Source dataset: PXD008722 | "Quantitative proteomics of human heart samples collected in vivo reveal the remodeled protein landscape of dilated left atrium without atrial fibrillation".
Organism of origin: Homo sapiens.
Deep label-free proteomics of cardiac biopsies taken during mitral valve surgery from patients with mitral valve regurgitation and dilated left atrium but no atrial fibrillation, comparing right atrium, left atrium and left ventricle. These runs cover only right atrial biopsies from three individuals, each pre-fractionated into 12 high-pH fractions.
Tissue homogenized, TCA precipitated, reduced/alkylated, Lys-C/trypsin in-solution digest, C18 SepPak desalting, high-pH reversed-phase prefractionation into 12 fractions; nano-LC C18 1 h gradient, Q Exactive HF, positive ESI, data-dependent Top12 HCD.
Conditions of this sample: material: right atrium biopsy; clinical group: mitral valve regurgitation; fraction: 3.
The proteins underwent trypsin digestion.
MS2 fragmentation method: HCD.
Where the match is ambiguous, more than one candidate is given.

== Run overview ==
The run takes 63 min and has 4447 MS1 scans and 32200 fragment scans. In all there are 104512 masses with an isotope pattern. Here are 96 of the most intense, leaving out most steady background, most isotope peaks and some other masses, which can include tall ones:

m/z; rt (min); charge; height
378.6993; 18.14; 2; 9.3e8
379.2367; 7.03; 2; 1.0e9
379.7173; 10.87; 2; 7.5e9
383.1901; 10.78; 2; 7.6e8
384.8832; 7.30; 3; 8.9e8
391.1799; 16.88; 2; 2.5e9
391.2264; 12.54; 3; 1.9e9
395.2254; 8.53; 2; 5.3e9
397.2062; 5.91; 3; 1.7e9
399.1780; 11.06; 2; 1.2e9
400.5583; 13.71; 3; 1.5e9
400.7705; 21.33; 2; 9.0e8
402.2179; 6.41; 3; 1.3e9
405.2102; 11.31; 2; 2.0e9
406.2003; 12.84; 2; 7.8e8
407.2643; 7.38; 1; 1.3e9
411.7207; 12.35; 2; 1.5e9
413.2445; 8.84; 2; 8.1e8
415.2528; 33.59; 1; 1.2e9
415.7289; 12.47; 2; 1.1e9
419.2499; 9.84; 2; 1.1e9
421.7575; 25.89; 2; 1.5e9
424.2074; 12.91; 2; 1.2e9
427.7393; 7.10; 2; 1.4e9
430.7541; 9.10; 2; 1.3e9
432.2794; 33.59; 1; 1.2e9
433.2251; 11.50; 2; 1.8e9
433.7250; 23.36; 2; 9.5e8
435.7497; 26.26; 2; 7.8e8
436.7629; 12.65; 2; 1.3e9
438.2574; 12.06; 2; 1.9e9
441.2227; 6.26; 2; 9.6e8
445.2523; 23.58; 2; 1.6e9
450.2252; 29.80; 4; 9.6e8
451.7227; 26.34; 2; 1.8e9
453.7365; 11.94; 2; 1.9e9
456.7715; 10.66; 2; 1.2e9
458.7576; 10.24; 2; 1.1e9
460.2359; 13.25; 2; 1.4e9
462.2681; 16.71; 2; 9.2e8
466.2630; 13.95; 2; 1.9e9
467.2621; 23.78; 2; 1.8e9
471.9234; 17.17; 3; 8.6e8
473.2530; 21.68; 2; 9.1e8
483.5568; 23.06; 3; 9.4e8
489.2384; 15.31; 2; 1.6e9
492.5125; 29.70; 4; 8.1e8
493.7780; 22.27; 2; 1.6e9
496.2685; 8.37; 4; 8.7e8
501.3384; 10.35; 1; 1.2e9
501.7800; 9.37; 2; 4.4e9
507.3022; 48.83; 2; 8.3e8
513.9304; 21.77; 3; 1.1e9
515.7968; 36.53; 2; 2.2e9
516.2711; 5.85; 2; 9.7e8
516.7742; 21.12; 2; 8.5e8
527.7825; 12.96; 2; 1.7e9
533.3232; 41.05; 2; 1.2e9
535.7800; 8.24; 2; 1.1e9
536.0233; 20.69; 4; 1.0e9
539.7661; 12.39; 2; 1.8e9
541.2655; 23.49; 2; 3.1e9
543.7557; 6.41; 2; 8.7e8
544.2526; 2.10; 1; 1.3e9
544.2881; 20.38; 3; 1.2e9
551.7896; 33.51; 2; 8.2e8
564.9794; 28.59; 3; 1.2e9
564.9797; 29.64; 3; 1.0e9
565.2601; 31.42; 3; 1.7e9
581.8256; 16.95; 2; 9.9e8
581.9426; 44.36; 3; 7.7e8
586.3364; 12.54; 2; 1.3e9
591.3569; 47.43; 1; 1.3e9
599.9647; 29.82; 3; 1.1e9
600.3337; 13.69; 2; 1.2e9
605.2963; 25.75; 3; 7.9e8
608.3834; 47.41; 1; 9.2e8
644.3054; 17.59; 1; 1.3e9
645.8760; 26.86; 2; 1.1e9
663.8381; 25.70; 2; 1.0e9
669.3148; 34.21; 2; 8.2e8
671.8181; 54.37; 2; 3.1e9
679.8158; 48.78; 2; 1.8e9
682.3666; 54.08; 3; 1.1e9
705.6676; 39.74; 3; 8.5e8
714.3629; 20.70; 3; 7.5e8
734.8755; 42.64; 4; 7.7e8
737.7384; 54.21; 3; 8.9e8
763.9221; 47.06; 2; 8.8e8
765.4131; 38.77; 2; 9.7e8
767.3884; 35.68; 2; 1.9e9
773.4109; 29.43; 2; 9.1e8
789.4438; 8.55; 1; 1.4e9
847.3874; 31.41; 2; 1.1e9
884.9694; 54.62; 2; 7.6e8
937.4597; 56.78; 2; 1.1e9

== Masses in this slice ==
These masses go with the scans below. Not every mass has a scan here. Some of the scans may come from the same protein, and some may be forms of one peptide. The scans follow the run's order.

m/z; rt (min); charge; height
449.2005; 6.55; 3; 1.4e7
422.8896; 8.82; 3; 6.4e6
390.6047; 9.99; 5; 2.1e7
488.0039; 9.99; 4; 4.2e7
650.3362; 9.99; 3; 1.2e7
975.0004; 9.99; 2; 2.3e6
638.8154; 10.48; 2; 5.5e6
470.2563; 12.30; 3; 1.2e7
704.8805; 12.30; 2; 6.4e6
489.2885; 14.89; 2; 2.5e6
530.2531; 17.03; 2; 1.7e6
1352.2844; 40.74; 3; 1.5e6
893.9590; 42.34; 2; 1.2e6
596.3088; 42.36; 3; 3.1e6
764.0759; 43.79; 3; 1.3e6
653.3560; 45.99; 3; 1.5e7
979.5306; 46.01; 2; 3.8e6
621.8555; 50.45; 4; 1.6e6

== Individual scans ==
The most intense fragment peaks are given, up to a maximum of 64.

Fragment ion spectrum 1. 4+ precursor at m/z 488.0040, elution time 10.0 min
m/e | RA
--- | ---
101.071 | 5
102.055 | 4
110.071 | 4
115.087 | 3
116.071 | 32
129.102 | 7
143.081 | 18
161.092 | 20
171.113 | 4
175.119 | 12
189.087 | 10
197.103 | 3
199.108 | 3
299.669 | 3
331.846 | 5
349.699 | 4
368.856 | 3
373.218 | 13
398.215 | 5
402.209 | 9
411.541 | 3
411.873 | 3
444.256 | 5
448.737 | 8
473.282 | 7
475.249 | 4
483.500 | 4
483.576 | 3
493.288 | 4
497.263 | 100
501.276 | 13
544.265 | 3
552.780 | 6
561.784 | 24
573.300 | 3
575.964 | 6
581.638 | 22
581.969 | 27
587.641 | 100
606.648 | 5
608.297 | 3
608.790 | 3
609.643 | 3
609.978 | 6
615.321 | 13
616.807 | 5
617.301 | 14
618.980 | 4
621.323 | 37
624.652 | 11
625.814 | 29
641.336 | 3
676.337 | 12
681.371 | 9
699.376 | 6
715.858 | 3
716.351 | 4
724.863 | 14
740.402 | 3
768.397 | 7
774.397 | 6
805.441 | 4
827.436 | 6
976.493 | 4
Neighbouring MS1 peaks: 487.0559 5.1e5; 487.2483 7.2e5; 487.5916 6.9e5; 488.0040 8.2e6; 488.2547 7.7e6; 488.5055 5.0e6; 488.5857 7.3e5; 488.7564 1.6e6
Best match: STGRVPTQEPTHREPTR
Probability: 0.99
Lower-ranked matches: -
Source protein: KN motif and ankyrin repeat domain-containing protein 2 (KANK2, Q63ZY3)
Matched peaks: 101.071 (Imm-Q) | 102.055 (Imm-E) | 110.071 (Imm-H) | 161.092 (a2) | 171.113 (int PT-CO) | 175.119 (y1) | 189.087 (b2) | 199.108 (int PT) | 299.669 (b6^2) | 331.846 (y8^3) | 373.218 (y3) | 398.215 (y6^2) | 402.209 (b4) | 448.737 (y7^2) | 473.282 (a5) | 483.500 (p-H2O^4) | 483.576 (y12^3) | 497.263 (y8^2) | 501.276 (b5) | 552.780 (y9-H2O^2) | 561.784 (y9^2) | 587.641 (y15^3) | 616.807 (y10-H2O^2) | 617.301 (y10-NH3^2) | 621.323 (y16^3) | 625.814 (y10^2) | 641.336 (y5-NH3) | 676.337 (y11^2) | 681.371 (b7-H2O) | 699.376 (b7) | 715.858 (b13-NH3^2) | 716.351 (y12-NH3^2) | 724.863 (y12^2) | 774.397 (y13^2) | 827.436 (b8) | 976.493 (y8-NH3)

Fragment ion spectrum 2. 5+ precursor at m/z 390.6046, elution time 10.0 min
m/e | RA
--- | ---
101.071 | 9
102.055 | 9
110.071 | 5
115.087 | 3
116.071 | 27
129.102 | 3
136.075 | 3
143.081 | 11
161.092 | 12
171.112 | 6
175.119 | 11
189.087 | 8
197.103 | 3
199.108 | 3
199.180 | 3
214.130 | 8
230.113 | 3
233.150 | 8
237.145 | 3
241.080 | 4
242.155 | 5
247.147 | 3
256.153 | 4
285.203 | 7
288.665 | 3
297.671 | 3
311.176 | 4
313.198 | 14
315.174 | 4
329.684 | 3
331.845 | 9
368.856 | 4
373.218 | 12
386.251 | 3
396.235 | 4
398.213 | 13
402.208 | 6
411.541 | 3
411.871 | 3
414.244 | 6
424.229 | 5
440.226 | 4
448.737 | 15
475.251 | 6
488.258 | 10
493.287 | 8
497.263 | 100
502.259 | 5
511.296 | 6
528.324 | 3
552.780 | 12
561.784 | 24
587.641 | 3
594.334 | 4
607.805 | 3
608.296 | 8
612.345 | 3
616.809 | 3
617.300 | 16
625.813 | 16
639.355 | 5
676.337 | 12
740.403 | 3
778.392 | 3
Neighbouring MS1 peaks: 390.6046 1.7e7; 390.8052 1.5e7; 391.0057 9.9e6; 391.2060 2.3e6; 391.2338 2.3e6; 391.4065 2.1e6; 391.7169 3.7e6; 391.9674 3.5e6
The same neutral mass as scan 1, at another charge and at about the same time. Recurring here: scan 1's y6^2, y7^2, y8^2, y8^3, y9^2, y10^2, y11^2 and y15^3.
Best match: STGRVPTQEPTHREPTR
Probability: 0.99
Lower-ranked matches: -
Source protein: KN motif and ankyrin repeat domain-containing protein 2 (KANK2, Q63ZY3)
Matched peaks: 101.071 (Imm-Q) | 102.055 (Imm-E) | 110.071 (Imm-H) | 161.092 (a2) | 171.112 (int PT-CO) | 175.119 (y1) | 189.087 (b2) | 199.108 (int PT) | 214.130 (int GR) | 230.113 (int TQ) | 313.198 (int GRV) | 315.174 (int TGR) | 329.684 (y5^2) | 331.845 (y8^3) | 373.218 (y3) | 398.213 (y6^2) | 402.208 (b4) | 414.244 (int TGRV) | 440.226 (y7-NH3^2) | 448.737 (y7^2) | 488.258 (y8-H2O^2) | 497.263 (y8^2) | 502.259 (y4) | 552.780 (y9-H2O^2) | 561.784 (y9^2) | 587.641 (y15^3) | 616.809 (y10-H2O^2) | 617.300 (y10-NH3^2) | 625.813 (y10^2) | 676.337 (y11^2) | 778.392 (y6-NH3)

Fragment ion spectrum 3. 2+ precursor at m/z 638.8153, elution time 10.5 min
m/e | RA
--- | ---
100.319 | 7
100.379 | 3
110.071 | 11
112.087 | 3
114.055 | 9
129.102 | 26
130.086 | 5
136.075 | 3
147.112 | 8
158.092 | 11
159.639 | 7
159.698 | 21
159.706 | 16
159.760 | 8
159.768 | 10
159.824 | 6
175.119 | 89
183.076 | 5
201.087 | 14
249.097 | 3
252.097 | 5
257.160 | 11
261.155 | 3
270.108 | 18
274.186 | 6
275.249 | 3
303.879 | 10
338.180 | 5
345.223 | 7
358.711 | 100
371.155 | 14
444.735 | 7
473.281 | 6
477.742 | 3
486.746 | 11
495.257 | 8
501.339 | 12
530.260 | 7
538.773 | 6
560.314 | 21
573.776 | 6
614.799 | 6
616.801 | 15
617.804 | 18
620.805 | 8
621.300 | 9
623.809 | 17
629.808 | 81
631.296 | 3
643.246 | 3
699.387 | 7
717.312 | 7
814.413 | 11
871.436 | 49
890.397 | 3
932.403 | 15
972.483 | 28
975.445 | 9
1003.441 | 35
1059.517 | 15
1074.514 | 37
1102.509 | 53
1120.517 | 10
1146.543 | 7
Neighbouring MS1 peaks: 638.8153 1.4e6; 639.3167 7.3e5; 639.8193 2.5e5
Best match: (+42.01)-ASSTGDRSQAVR
Probability: 0.99
Lower-ranked matches: -
Source protein: Alanine aminotransferase 1 (GPT, P24298)
Matched peaks: 112.087 (Imm-R-NH3) | 114.055 (b1) | 158.092 (y1-NH3) | 175.119 (y1) | 183.076 (b2-H2O) | 201.087 (b2) | 257.160 (y2-NH3) | 270.108 (b3-H2O) | 274.186 (y2) | 345.223 (y3) | 358.711 (y6^2) | 371.155 (b4-H2O) | 444.735 (y8^2) | 473.281 (y4) | 486.746 (y9-NH3^2) | 495.257 (y9^2) | 530.260 (y10-NH3^2) | 538.773 (y10^2) | 560.314 (y5) | 573.776 (y11-NH3^2) | 629.808 (p-H2O^2) | 699.387 (y6-NH3) | 717.312 (b7) | 814.413 (y7-NH3) | 871.436 (y8-NH3) | 932.403 (b9) | 972.483 (y9-NH3) | 975.445 (a10) | 1003.441 (b10) | 1059.517 (y10-NH3) | 1074.514 (a11) | 1102.509 (b11) | 1146.543 (y11-NH3)

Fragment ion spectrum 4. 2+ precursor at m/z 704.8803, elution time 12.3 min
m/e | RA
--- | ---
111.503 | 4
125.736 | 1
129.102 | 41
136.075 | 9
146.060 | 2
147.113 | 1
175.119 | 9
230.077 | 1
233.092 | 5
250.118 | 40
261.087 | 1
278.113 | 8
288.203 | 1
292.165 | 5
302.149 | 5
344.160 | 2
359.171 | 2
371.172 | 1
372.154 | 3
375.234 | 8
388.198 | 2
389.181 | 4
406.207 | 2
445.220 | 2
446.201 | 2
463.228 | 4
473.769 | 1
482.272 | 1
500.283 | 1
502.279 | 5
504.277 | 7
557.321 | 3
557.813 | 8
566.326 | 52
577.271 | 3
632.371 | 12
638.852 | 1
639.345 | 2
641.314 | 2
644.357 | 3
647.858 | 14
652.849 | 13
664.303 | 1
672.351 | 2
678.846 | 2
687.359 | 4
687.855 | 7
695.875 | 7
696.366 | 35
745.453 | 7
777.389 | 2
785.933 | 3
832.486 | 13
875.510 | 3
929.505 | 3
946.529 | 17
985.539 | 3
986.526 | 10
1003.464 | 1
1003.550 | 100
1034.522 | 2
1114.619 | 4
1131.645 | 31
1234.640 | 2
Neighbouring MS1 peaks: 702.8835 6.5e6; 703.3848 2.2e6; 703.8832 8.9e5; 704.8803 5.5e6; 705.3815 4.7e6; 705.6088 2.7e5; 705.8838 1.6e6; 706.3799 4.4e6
Best match: NYKGNSIKESIR
Probability: 0.99
Lower-ranked matches: -
Source protein: COP9 signalosome complex subunit 1 (GPS1, Q13098)
Matched peaks: 136.075 (Imm-Y) | 175.119 (y1) | 250.118 (a2) | 261.087 (b2-NH3) | 278.113 (b2) | 288.203 (y2) | 292.165 (int YK) | 375.234 (y3) | 388.198 (b3-H2O) | 389.181 (b3-NH3) | 406.207 (b3) | 445.220 (b4-H2O) | 446.201 (b4-NH3) | 463.228 (b4) | 473.769 (y8^2) | 502.279 (y9^2) | 504.277 (y4) | 557.321 (y10-H2O^2) | 557.813 (y10-NH3^2) | 566.326 (y10^2) | 577.271 (b5) | 632.371 (y5) | 638.852 (y11-H2O^2) | 639.345 (y11-NH3^2) | 647.858 (y11^2) | 664.303 (b6) | 695.875 (p-H2O^2) | 696.366 (p-NH3^2) | 745.453 (y6) | 777.389 (b7) | 832.486 (y7) | 929.505 (y8-NH3) | 946.529 (y8) | 985.539 (y9-H2O) | 986.526 (y9-NH3) | 1003.550 (y9) | 1034.522 (b9) | 1114.619 (y10-NH3) | 1131.645 (y10) | 1234.640 (b11)

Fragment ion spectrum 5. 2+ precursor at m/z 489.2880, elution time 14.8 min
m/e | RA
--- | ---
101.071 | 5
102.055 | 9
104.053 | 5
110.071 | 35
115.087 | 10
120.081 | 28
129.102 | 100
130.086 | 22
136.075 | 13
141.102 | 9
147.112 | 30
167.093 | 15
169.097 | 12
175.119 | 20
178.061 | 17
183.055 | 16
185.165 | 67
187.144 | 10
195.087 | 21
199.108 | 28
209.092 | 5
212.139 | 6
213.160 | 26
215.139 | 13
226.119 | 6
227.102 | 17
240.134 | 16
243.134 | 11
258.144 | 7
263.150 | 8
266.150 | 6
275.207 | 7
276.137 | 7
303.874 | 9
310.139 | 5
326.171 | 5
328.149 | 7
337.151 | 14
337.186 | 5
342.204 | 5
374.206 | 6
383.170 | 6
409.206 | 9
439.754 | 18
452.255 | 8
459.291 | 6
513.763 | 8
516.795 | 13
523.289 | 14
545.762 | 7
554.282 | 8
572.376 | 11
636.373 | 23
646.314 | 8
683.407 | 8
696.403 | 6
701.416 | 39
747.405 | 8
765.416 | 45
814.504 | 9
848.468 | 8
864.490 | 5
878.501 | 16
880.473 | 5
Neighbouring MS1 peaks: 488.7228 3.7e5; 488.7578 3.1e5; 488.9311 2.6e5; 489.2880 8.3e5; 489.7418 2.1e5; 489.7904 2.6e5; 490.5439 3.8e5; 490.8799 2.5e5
Best match: VLELTM(+15.99)KK
Probability: 0.99
Lower-ranked matches: -
Source protein: Myocardial zonula adherens protein (MYZAP, P0CAP1)
Matched peaks: 102.055 (Imm-E) | 104.053 (Imm-M) | 129.102 (y1-H2O) | 130.086 (y1-NH3) | 147.112 (y1) | 185.165 (a2) | 213.160 (b2) | 275.207 (y2) | 342.204 (b3) | 374.206 (y6-H2O^2) | 439.754 (y7^2) | 459.291 (y4-CH4SO) | 523.289 (y4) | 572.376 (y5-CH4SO) | 636.373 (y5) | 701.416 (y6-CH4SO) | 747.405 (y6-H2O) | 765.416 (y6) | 814.504 (y7-CH4SO) | 878.501 (y7)

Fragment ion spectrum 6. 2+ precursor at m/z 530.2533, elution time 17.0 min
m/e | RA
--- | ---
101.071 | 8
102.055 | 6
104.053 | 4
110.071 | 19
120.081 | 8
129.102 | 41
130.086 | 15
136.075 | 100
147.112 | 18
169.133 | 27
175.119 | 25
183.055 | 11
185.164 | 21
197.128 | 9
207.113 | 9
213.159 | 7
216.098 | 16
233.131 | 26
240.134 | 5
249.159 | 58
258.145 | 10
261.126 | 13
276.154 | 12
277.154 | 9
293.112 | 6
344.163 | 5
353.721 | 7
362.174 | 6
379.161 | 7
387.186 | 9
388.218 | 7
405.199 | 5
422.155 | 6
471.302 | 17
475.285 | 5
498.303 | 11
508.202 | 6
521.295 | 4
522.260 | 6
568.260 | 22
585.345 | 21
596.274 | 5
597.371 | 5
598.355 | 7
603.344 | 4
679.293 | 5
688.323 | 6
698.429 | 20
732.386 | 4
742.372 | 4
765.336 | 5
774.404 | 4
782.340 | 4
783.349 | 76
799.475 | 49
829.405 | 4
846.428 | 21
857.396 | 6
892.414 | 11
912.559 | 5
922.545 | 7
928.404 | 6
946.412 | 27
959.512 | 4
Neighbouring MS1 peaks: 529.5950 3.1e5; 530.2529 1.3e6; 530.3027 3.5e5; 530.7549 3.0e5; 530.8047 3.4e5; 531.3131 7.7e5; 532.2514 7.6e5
Best match: LYSQYEEK
Probability: 0.99
Lower-ranked matches: -
Source protein: Myocardial zonula adherens protein (MYZAP, P0CAP1)
Matched peaks: 101.071 (Imm-Q) | 102.055 (Imm-E) | 129.102 (y1-H2O) | 130.086 (y1-NH3) | 136.075 (Imm-Y) | 147.112 (y1) | 216.098 (int SQ) | 249.159 (a2) | 258.145 (y2-H2O) | 276.154 (y2) | 277.154 (b2) | 293.112 (int YE) | 379.161 (int YSQ) | 387.186 (y3-H2O) | 405.199 (y3) | 422.155 (int YEE) | 508.202 (int SQYE) | 568.260 (y4) | 679.293 (y5-NH3) | 765.336 (y6-H2O) | 783.349 (y6) | 928.404 (y7-H2O) | 946.412 (y7)

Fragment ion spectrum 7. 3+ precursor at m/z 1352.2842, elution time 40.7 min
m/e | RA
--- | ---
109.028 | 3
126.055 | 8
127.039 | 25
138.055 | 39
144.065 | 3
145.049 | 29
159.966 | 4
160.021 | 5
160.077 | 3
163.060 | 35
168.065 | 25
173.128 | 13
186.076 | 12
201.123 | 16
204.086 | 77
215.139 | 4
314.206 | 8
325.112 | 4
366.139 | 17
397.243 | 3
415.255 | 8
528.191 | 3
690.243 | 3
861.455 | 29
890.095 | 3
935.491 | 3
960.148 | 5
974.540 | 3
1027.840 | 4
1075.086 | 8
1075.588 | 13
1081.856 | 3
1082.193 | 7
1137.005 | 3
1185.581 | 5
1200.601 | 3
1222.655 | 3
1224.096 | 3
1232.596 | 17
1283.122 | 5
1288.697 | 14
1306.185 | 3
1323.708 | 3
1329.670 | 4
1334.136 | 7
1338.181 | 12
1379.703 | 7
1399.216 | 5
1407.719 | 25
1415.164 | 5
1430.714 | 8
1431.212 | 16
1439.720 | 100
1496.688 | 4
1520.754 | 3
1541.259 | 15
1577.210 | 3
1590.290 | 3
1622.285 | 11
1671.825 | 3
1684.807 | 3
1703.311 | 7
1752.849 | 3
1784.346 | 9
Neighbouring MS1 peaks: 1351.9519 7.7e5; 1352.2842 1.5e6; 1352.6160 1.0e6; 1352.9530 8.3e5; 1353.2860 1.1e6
Best match: TVLTPATNHM(+15.99)GN(+1378.48)VTFTIPANREFK isolated at M+1
Probability: 0.90
Lower-ranked matches: -
Source protein: Complement C3 (C3, P01024)
Matched peaks: 138.055 (HexNAc fragment) | 144.065 (HexNAc fragment) | 168.065 (HexNAc-2H2O) | 173.128 (a2) | 186.076 (HexNAc-H2O) | 201.123 (b2) | 204.086 (HexNAc) | 215.139 (int LT) | 314.206 (b3) | 366.139 (HexHexNAc) | 397.243 (b4-H2O) | 415.255 (b4) | 528.191 (Hex2HexNAc) | 861.455 (y7) | 935.491 (b9) | 960.148 (Y1^3) | 974.540 (y8) | 1027.840 (Y2^3) | 1075.588 (y9) | 1081.856 (Y3^3) | 1082.193 (Y3^3 isotope) | 1222.655 (y10) | 1323.708 (y11) | 1338.181 (Y0^2) | 1439.720 (Y1^2) | 1541.259 (Y2^2) | 1622.285 (Y3^2) | 1684.807 (b16-NH3) | 1703.311 (Y4^2) | 1784.346 (Y5^2)

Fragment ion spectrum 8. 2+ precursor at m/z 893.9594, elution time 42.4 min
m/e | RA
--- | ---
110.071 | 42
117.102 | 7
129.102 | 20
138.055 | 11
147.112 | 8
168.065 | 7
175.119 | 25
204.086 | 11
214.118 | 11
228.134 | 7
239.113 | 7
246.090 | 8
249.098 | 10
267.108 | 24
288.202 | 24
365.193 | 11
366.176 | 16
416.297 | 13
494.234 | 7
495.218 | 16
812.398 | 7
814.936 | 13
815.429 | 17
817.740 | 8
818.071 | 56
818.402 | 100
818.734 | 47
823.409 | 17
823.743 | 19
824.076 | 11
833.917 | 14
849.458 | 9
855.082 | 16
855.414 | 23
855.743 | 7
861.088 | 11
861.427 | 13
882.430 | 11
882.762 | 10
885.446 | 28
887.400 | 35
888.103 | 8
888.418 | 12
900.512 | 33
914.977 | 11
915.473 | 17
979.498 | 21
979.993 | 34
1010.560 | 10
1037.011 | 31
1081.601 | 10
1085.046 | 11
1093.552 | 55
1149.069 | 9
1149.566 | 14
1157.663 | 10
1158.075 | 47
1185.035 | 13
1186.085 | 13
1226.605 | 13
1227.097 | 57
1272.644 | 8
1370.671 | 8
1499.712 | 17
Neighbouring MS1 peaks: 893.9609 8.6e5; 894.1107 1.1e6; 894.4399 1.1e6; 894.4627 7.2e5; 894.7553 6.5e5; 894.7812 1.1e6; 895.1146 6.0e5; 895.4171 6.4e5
Best match: NMIREQDLQLEELR
Probability: 0.90
Lower-ranked matches: -
Source protein: General vesicular transport factor p115 (USO1, O60763)
Matched peaks: 175.119 (y1) | 246.090 (b2) | 288.202 (y2) | 885.446 (p-NH3^2) | 887.400 (b7) | 900.512 (y7) | 1272.644 (y10) | 1370.671 (b11) | 1499.712 (b12)

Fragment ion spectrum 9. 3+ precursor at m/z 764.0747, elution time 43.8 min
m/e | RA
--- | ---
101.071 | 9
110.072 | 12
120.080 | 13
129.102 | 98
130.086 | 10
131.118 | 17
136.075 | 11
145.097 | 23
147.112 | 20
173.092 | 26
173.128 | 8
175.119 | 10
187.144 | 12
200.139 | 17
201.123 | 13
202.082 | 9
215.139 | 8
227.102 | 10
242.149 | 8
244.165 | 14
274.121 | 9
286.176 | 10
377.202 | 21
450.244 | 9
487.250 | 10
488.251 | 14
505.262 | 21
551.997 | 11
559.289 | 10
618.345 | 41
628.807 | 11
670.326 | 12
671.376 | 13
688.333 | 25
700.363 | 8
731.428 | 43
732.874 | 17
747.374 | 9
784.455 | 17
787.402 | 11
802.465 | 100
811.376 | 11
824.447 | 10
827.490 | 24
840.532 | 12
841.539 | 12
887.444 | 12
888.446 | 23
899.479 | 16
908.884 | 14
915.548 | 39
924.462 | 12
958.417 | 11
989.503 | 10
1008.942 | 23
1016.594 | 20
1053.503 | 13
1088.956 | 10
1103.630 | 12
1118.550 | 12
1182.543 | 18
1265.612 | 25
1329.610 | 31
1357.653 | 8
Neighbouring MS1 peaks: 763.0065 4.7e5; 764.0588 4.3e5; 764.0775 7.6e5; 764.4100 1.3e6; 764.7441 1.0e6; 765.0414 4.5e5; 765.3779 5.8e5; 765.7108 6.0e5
Best match: TAIKEQLDSSNSTIAILQTEK
Probability: 0.99
Lower-ranked matches: -
Source protein: General vesicular transport factor p115 (USO1, O60763)
Matched peaks: 101.071 (Imm-Q) | 129.102 (y1-H2O) | 130.086 (y1-NH3) | 145.097 (a2) | 147.112 (y1) | 173.092 (b2) | 187.144 (int TI-CO) | 202.082 (int SN) | 215.139 (int TI) | 242.149 (int QL) | 286.176 (b3) | 377.202 (y3) | 450.244 (b8^2) | 487.250 (y4-H2O) | 505.262 (y4) | 618.345 (y5) | 628.807 (b12-H2O^2) | 671.376 (b6) | 688.333 (b13^2) | 731.428 (y6) | 784.455 (b7) | 802.465 (y7) | 899.479 (b8) | 915.548 (y8) | 1016.594 (y9) | 1103.630 (y10) | 1357.653 (b13-H2O)
Probably co-isolated: AKFEELNM(+15.99)DLFR, 2+, precursor 764.88. Ions: 175.119 (y1) | 200.139 (b2) | 811.376 (y6) | 924.462 (y7) | 1053.503 (y8) | 1182.543 (y9) | 1329.610 (y10)

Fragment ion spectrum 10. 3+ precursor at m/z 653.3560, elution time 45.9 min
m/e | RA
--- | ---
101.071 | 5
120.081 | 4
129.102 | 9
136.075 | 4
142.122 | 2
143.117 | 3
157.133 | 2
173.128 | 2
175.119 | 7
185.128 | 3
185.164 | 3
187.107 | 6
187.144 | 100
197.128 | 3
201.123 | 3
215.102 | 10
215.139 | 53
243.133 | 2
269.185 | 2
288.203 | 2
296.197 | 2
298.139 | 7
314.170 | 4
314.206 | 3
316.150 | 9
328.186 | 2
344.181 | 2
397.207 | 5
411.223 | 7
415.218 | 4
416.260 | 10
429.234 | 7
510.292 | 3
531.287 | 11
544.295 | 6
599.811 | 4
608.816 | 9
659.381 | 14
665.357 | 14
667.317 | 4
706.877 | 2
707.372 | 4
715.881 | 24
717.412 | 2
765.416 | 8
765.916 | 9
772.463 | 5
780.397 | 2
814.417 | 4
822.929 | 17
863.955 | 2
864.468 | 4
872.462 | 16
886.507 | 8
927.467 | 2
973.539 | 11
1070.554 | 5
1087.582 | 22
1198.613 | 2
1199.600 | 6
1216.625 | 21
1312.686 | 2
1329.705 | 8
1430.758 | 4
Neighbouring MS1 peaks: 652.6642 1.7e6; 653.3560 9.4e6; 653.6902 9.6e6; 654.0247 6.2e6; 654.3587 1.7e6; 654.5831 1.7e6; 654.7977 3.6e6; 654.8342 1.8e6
Best match: TLVDVTLENSNIKDQIR
Probability: 0.99
Lower-ranked matches: -
Source protein: Myocardial zonula adherens protein (MYZAP, P0CAP1)
Matched peaks: 101.071 (Imm-Q) | 173.128 (int VT-CO) | 175.119 (y1) | 187.107 (int VD-CO) | 187.144 (a2) | 197.128 (b2-H2O) | 201.123 (int VT) | 215.102 (int VD) | 215.139 (b2) | 243.133 (int LE) | 288.203 (y2) | 296.197 (b3-H2O) | 298.139 (int DVT-H2O) | 314.170 (int VDV) | 314.206 (b3) | 316.150 (int DVT) | 328.186 (int LVD) | 344.181 (int TLE) | 411.223 (b4-H2O) | 415.218 (int VDVT) | 416.260 (y3) | 429.234 (b4) | 510.292 (b5-H2O) | 531.287 (y4) | 544.295 (y9^2) | 599.811 (y10-H2O^2) | 608.816 (y10^2) | 659.381 (y5) | 665.357 (y11^2) | 706.877 (y12-H2O^2) | 707.372 (y12-NH3^2) | 715.881 (y12^2) | 765.416 (y13^2) | 765.916 (y13^2 isotope) | 772.463 (y6) | 814.417 (y14-NH3^2) | 822.929 (y14^2) | 863.955 (y15-NH3^2) | 872.462 (y15^2) | 886.507 (y7) | 973.539 (y8) | 1070.554 (y9-NH3) | 1087.582 (y9) | 1198.613 (y10-H2O) | 1199.600 (y10-NH3) | 1216.625 (y10) | 1312.686 (y11-NH3) | 1329.705 (y11) | 1430.758 (y12)

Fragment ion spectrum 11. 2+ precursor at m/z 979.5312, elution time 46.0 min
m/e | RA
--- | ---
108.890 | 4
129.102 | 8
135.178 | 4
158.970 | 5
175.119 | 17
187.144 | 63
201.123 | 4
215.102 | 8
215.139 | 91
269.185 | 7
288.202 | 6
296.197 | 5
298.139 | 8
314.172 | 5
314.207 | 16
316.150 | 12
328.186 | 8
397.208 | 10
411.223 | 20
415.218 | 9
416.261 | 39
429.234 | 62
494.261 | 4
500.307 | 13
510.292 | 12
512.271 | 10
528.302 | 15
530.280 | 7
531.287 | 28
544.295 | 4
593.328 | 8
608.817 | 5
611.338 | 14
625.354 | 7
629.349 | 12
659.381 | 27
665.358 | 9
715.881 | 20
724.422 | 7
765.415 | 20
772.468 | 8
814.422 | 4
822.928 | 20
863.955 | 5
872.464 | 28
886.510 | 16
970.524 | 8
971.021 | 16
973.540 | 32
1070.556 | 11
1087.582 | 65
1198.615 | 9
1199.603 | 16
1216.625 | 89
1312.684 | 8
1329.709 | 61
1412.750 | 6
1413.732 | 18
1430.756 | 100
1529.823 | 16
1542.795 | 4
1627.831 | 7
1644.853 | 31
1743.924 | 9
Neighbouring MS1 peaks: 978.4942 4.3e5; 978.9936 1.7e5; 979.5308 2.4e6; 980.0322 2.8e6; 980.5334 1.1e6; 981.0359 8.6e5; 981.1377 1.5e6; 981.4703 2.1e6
The same neutral mass as scan 10, at another charge and at about the same time. Shared peaks include scan 10's y10^2, y11, y11^2, y12, y12^2, y13^2, y14^2 and y15^2.
Best match: TLVDVTLENSNIKDQIR
Probability: 0.99
Lower-ranked matches: -
Source protein: Myocardial zonula adherens protein (MYZAP, P0CAP1)
Matched peaks: 175.119 (y1) | 187.144 (a2) | 201.123 (int VT) | 215.102 (int VD) | 215.139 (b2) | 288.202 (y2) | 296.197 (b3-H2O) | 298.139 (int DVT-H2O) | 314.172 (int VDV) | 314.207 (b3) | 316.150 (int DVT) | 328.186 (int LVD) | 411.223 (b4-H2O) | 415.218 (int VDVT) | 416.261 (y3) | 429.234 (b4) | 500.307 (a5) | 510.292 (b5-H2O) | 528.302 (b5) | 531.287 (y4) | 544.295 (y9^2) | 608.817 (y10^2) | 611.338 (b6-H2O) | 629.349 (b6) | 659.381 (y5) | 665.358 (y11^2) | 715.881 (y12^2) | 724.422 (b7-H2O) | 765.415 (y13^2) | 772.468 (y6) | 814.422 (y14-NH3^2) | 822.928 (y14^2) | 863.955 (y15-NH3^2) | 872.464 (y15^2) | 886.510 (y7) | 970.524 (p-H2O^2) | 971.021 (p-NH3^2) | 973.540 (y8) | 1070.556 (y9-NH3) | 1087.582 (y9) | 1198.615 (y10-H2O) | 1199.603 (y10-NH3) | 1216.625 (y10) | 1312.684 (y11-NH3) | 1329.709 (y11) | 1412.750 (y12-H2O) | 1413.732 (y12-NH3) | 1430.756 (y12) | 1529.823 (y13) | 1542.795 (b14) | 1627.831 (y14-NH3) | 1644.853 (y14) | 1743.924 (y15)

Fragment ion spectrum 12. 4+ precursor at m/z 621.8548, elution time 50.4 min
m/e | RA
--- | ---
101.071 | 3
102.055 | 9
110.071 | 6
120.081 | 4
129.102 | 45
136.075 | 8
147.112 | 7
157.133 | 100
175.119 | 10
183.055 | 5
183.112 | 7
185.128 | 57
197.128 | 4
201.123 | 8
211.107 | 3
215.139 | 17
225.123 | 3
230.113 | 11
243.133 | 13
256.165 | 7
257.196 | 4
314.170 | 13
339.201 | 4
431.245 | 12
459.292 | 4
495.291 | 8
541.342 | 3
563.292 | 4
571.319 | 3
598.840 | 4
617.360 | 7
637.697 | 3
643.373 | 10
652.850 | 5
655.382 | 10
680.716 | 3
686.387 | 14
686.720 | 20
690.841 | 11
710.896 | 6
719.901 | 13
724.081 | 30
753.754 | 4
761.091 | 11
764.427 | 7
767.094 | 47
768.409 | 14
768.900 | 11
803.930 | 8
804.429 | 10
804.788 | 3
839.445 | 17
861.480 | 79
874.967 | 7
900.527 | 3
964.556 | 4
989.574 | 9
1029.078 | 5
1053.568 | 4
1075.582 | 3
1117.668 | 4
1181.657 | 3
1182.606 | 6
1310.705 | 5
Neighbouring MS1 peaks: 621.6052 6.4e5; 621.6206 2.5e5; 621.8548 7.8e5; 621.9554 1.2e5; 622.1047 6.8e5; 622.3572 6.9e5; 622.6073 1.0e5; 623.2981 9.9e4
Best match: ALELEQELRQGVKKPFTEVIR isolated at M+1
Probability: 0.99
Lower-ranked matches: -
Source protein: Alanine aminotransferase 1 (GPT, P24298)
Matched peaks: 101.071 (Imm-Q) | 102.055 (Imm-E) | 120.081 (Imm-F) | 157.133 (a2) | 175.119 (y1) | 185.128 (b2) | 215.139 (int LE-CO) | 225.123 (int LE-H2O) | 243.133 (int LE) | 257.196 (int KK) | 314.170 (b3) | 431.245 (y7^2) | 495.291 (y8^2) | 617.360 (y5) | 643.373 (y16^3) | 686.387 (y17^3) | 686.720 (y17^3 isotope) | 724.081 (y18^3) | 764.427 (y6) | 767.094 (y19^3) | 804.788 (y20^3) | 861.480 (y7) | 900.527 (y15^2) | 964.556 (y16^2) | 989.574 (y8) | 1029.078 (y17^2) | 1117.668 (y9)

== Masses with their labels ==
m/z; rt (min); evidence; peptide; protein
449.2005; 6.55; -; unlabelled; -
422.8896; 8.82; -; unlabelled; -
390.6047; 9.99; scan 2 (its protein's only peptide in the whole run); STGRVPTQEPTHREPTR; KANK2 (rests on one peptide)
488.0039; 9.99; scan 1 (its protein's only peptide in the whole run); STGRVPTQEPTHREPTR; KANK2 (rests on one peptide)
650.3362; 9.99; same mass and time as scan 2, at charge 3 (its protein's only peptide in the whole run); STGRVPTQEPTHREPTR; KANK2 (rests on one peptide)
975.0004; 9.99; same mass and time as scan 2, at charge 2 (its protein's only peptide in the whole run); STGRVPTQEPTHREPTR; KANK2 (rests on one peptide)
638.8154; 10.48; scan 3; (+42.01)-ASSTGDRSQAVR; GPT
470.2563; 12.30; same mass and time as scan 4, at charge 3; NYKGNSIKESIR; GPS1
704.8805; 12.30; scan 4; NYKGNSIKESIR; GPS1
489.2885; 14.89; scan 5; VLELTM(+15.99)KK; MYZAP
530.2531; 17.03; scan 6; LYSQYEEK; MYZAP
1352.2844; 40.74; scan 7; TVLTPATNHM(+15.99)GN(+1378.48)VTFTIPANREFK isolated at M+1; C3
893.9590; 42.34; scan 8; NMIREQDLQLEELR; USO1
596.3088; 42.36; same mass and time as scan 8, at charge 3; NMIREQDLQLEELR; USO1
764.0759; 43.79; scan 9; TAIKEQLDSSNSTIAILQTEK; USO1
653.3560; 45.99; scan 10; TLVDVTLENSNIKDQIR; MYZAP
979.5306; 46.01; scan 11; TLVDVTLENSNIKDQIR; MYZAP
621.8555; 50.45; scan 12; ALELEQELRQGVKKPFTEVIR isolated at M+1; GPT

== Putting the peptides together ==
- Scans 3 and 12: 2 peptides of Alanine aminotransferase 1 (GPT, P24298). These scans cover residues 2-13 and 45-65 of its 496 residues.
- Scans 5, 6, 10 and 11: 3 peptides of Myocardial zonula adherens protein (MYZAP, P0CAP1). These scans cover residues 177-193, 245-252 and 456-463 of its 466 residues.
- Scans 8 and 9: 2 peptides of General vesicular transport factor p115 (USO1, O60763). These scans cover residues 657-670 and 872-892 of its 962 residues.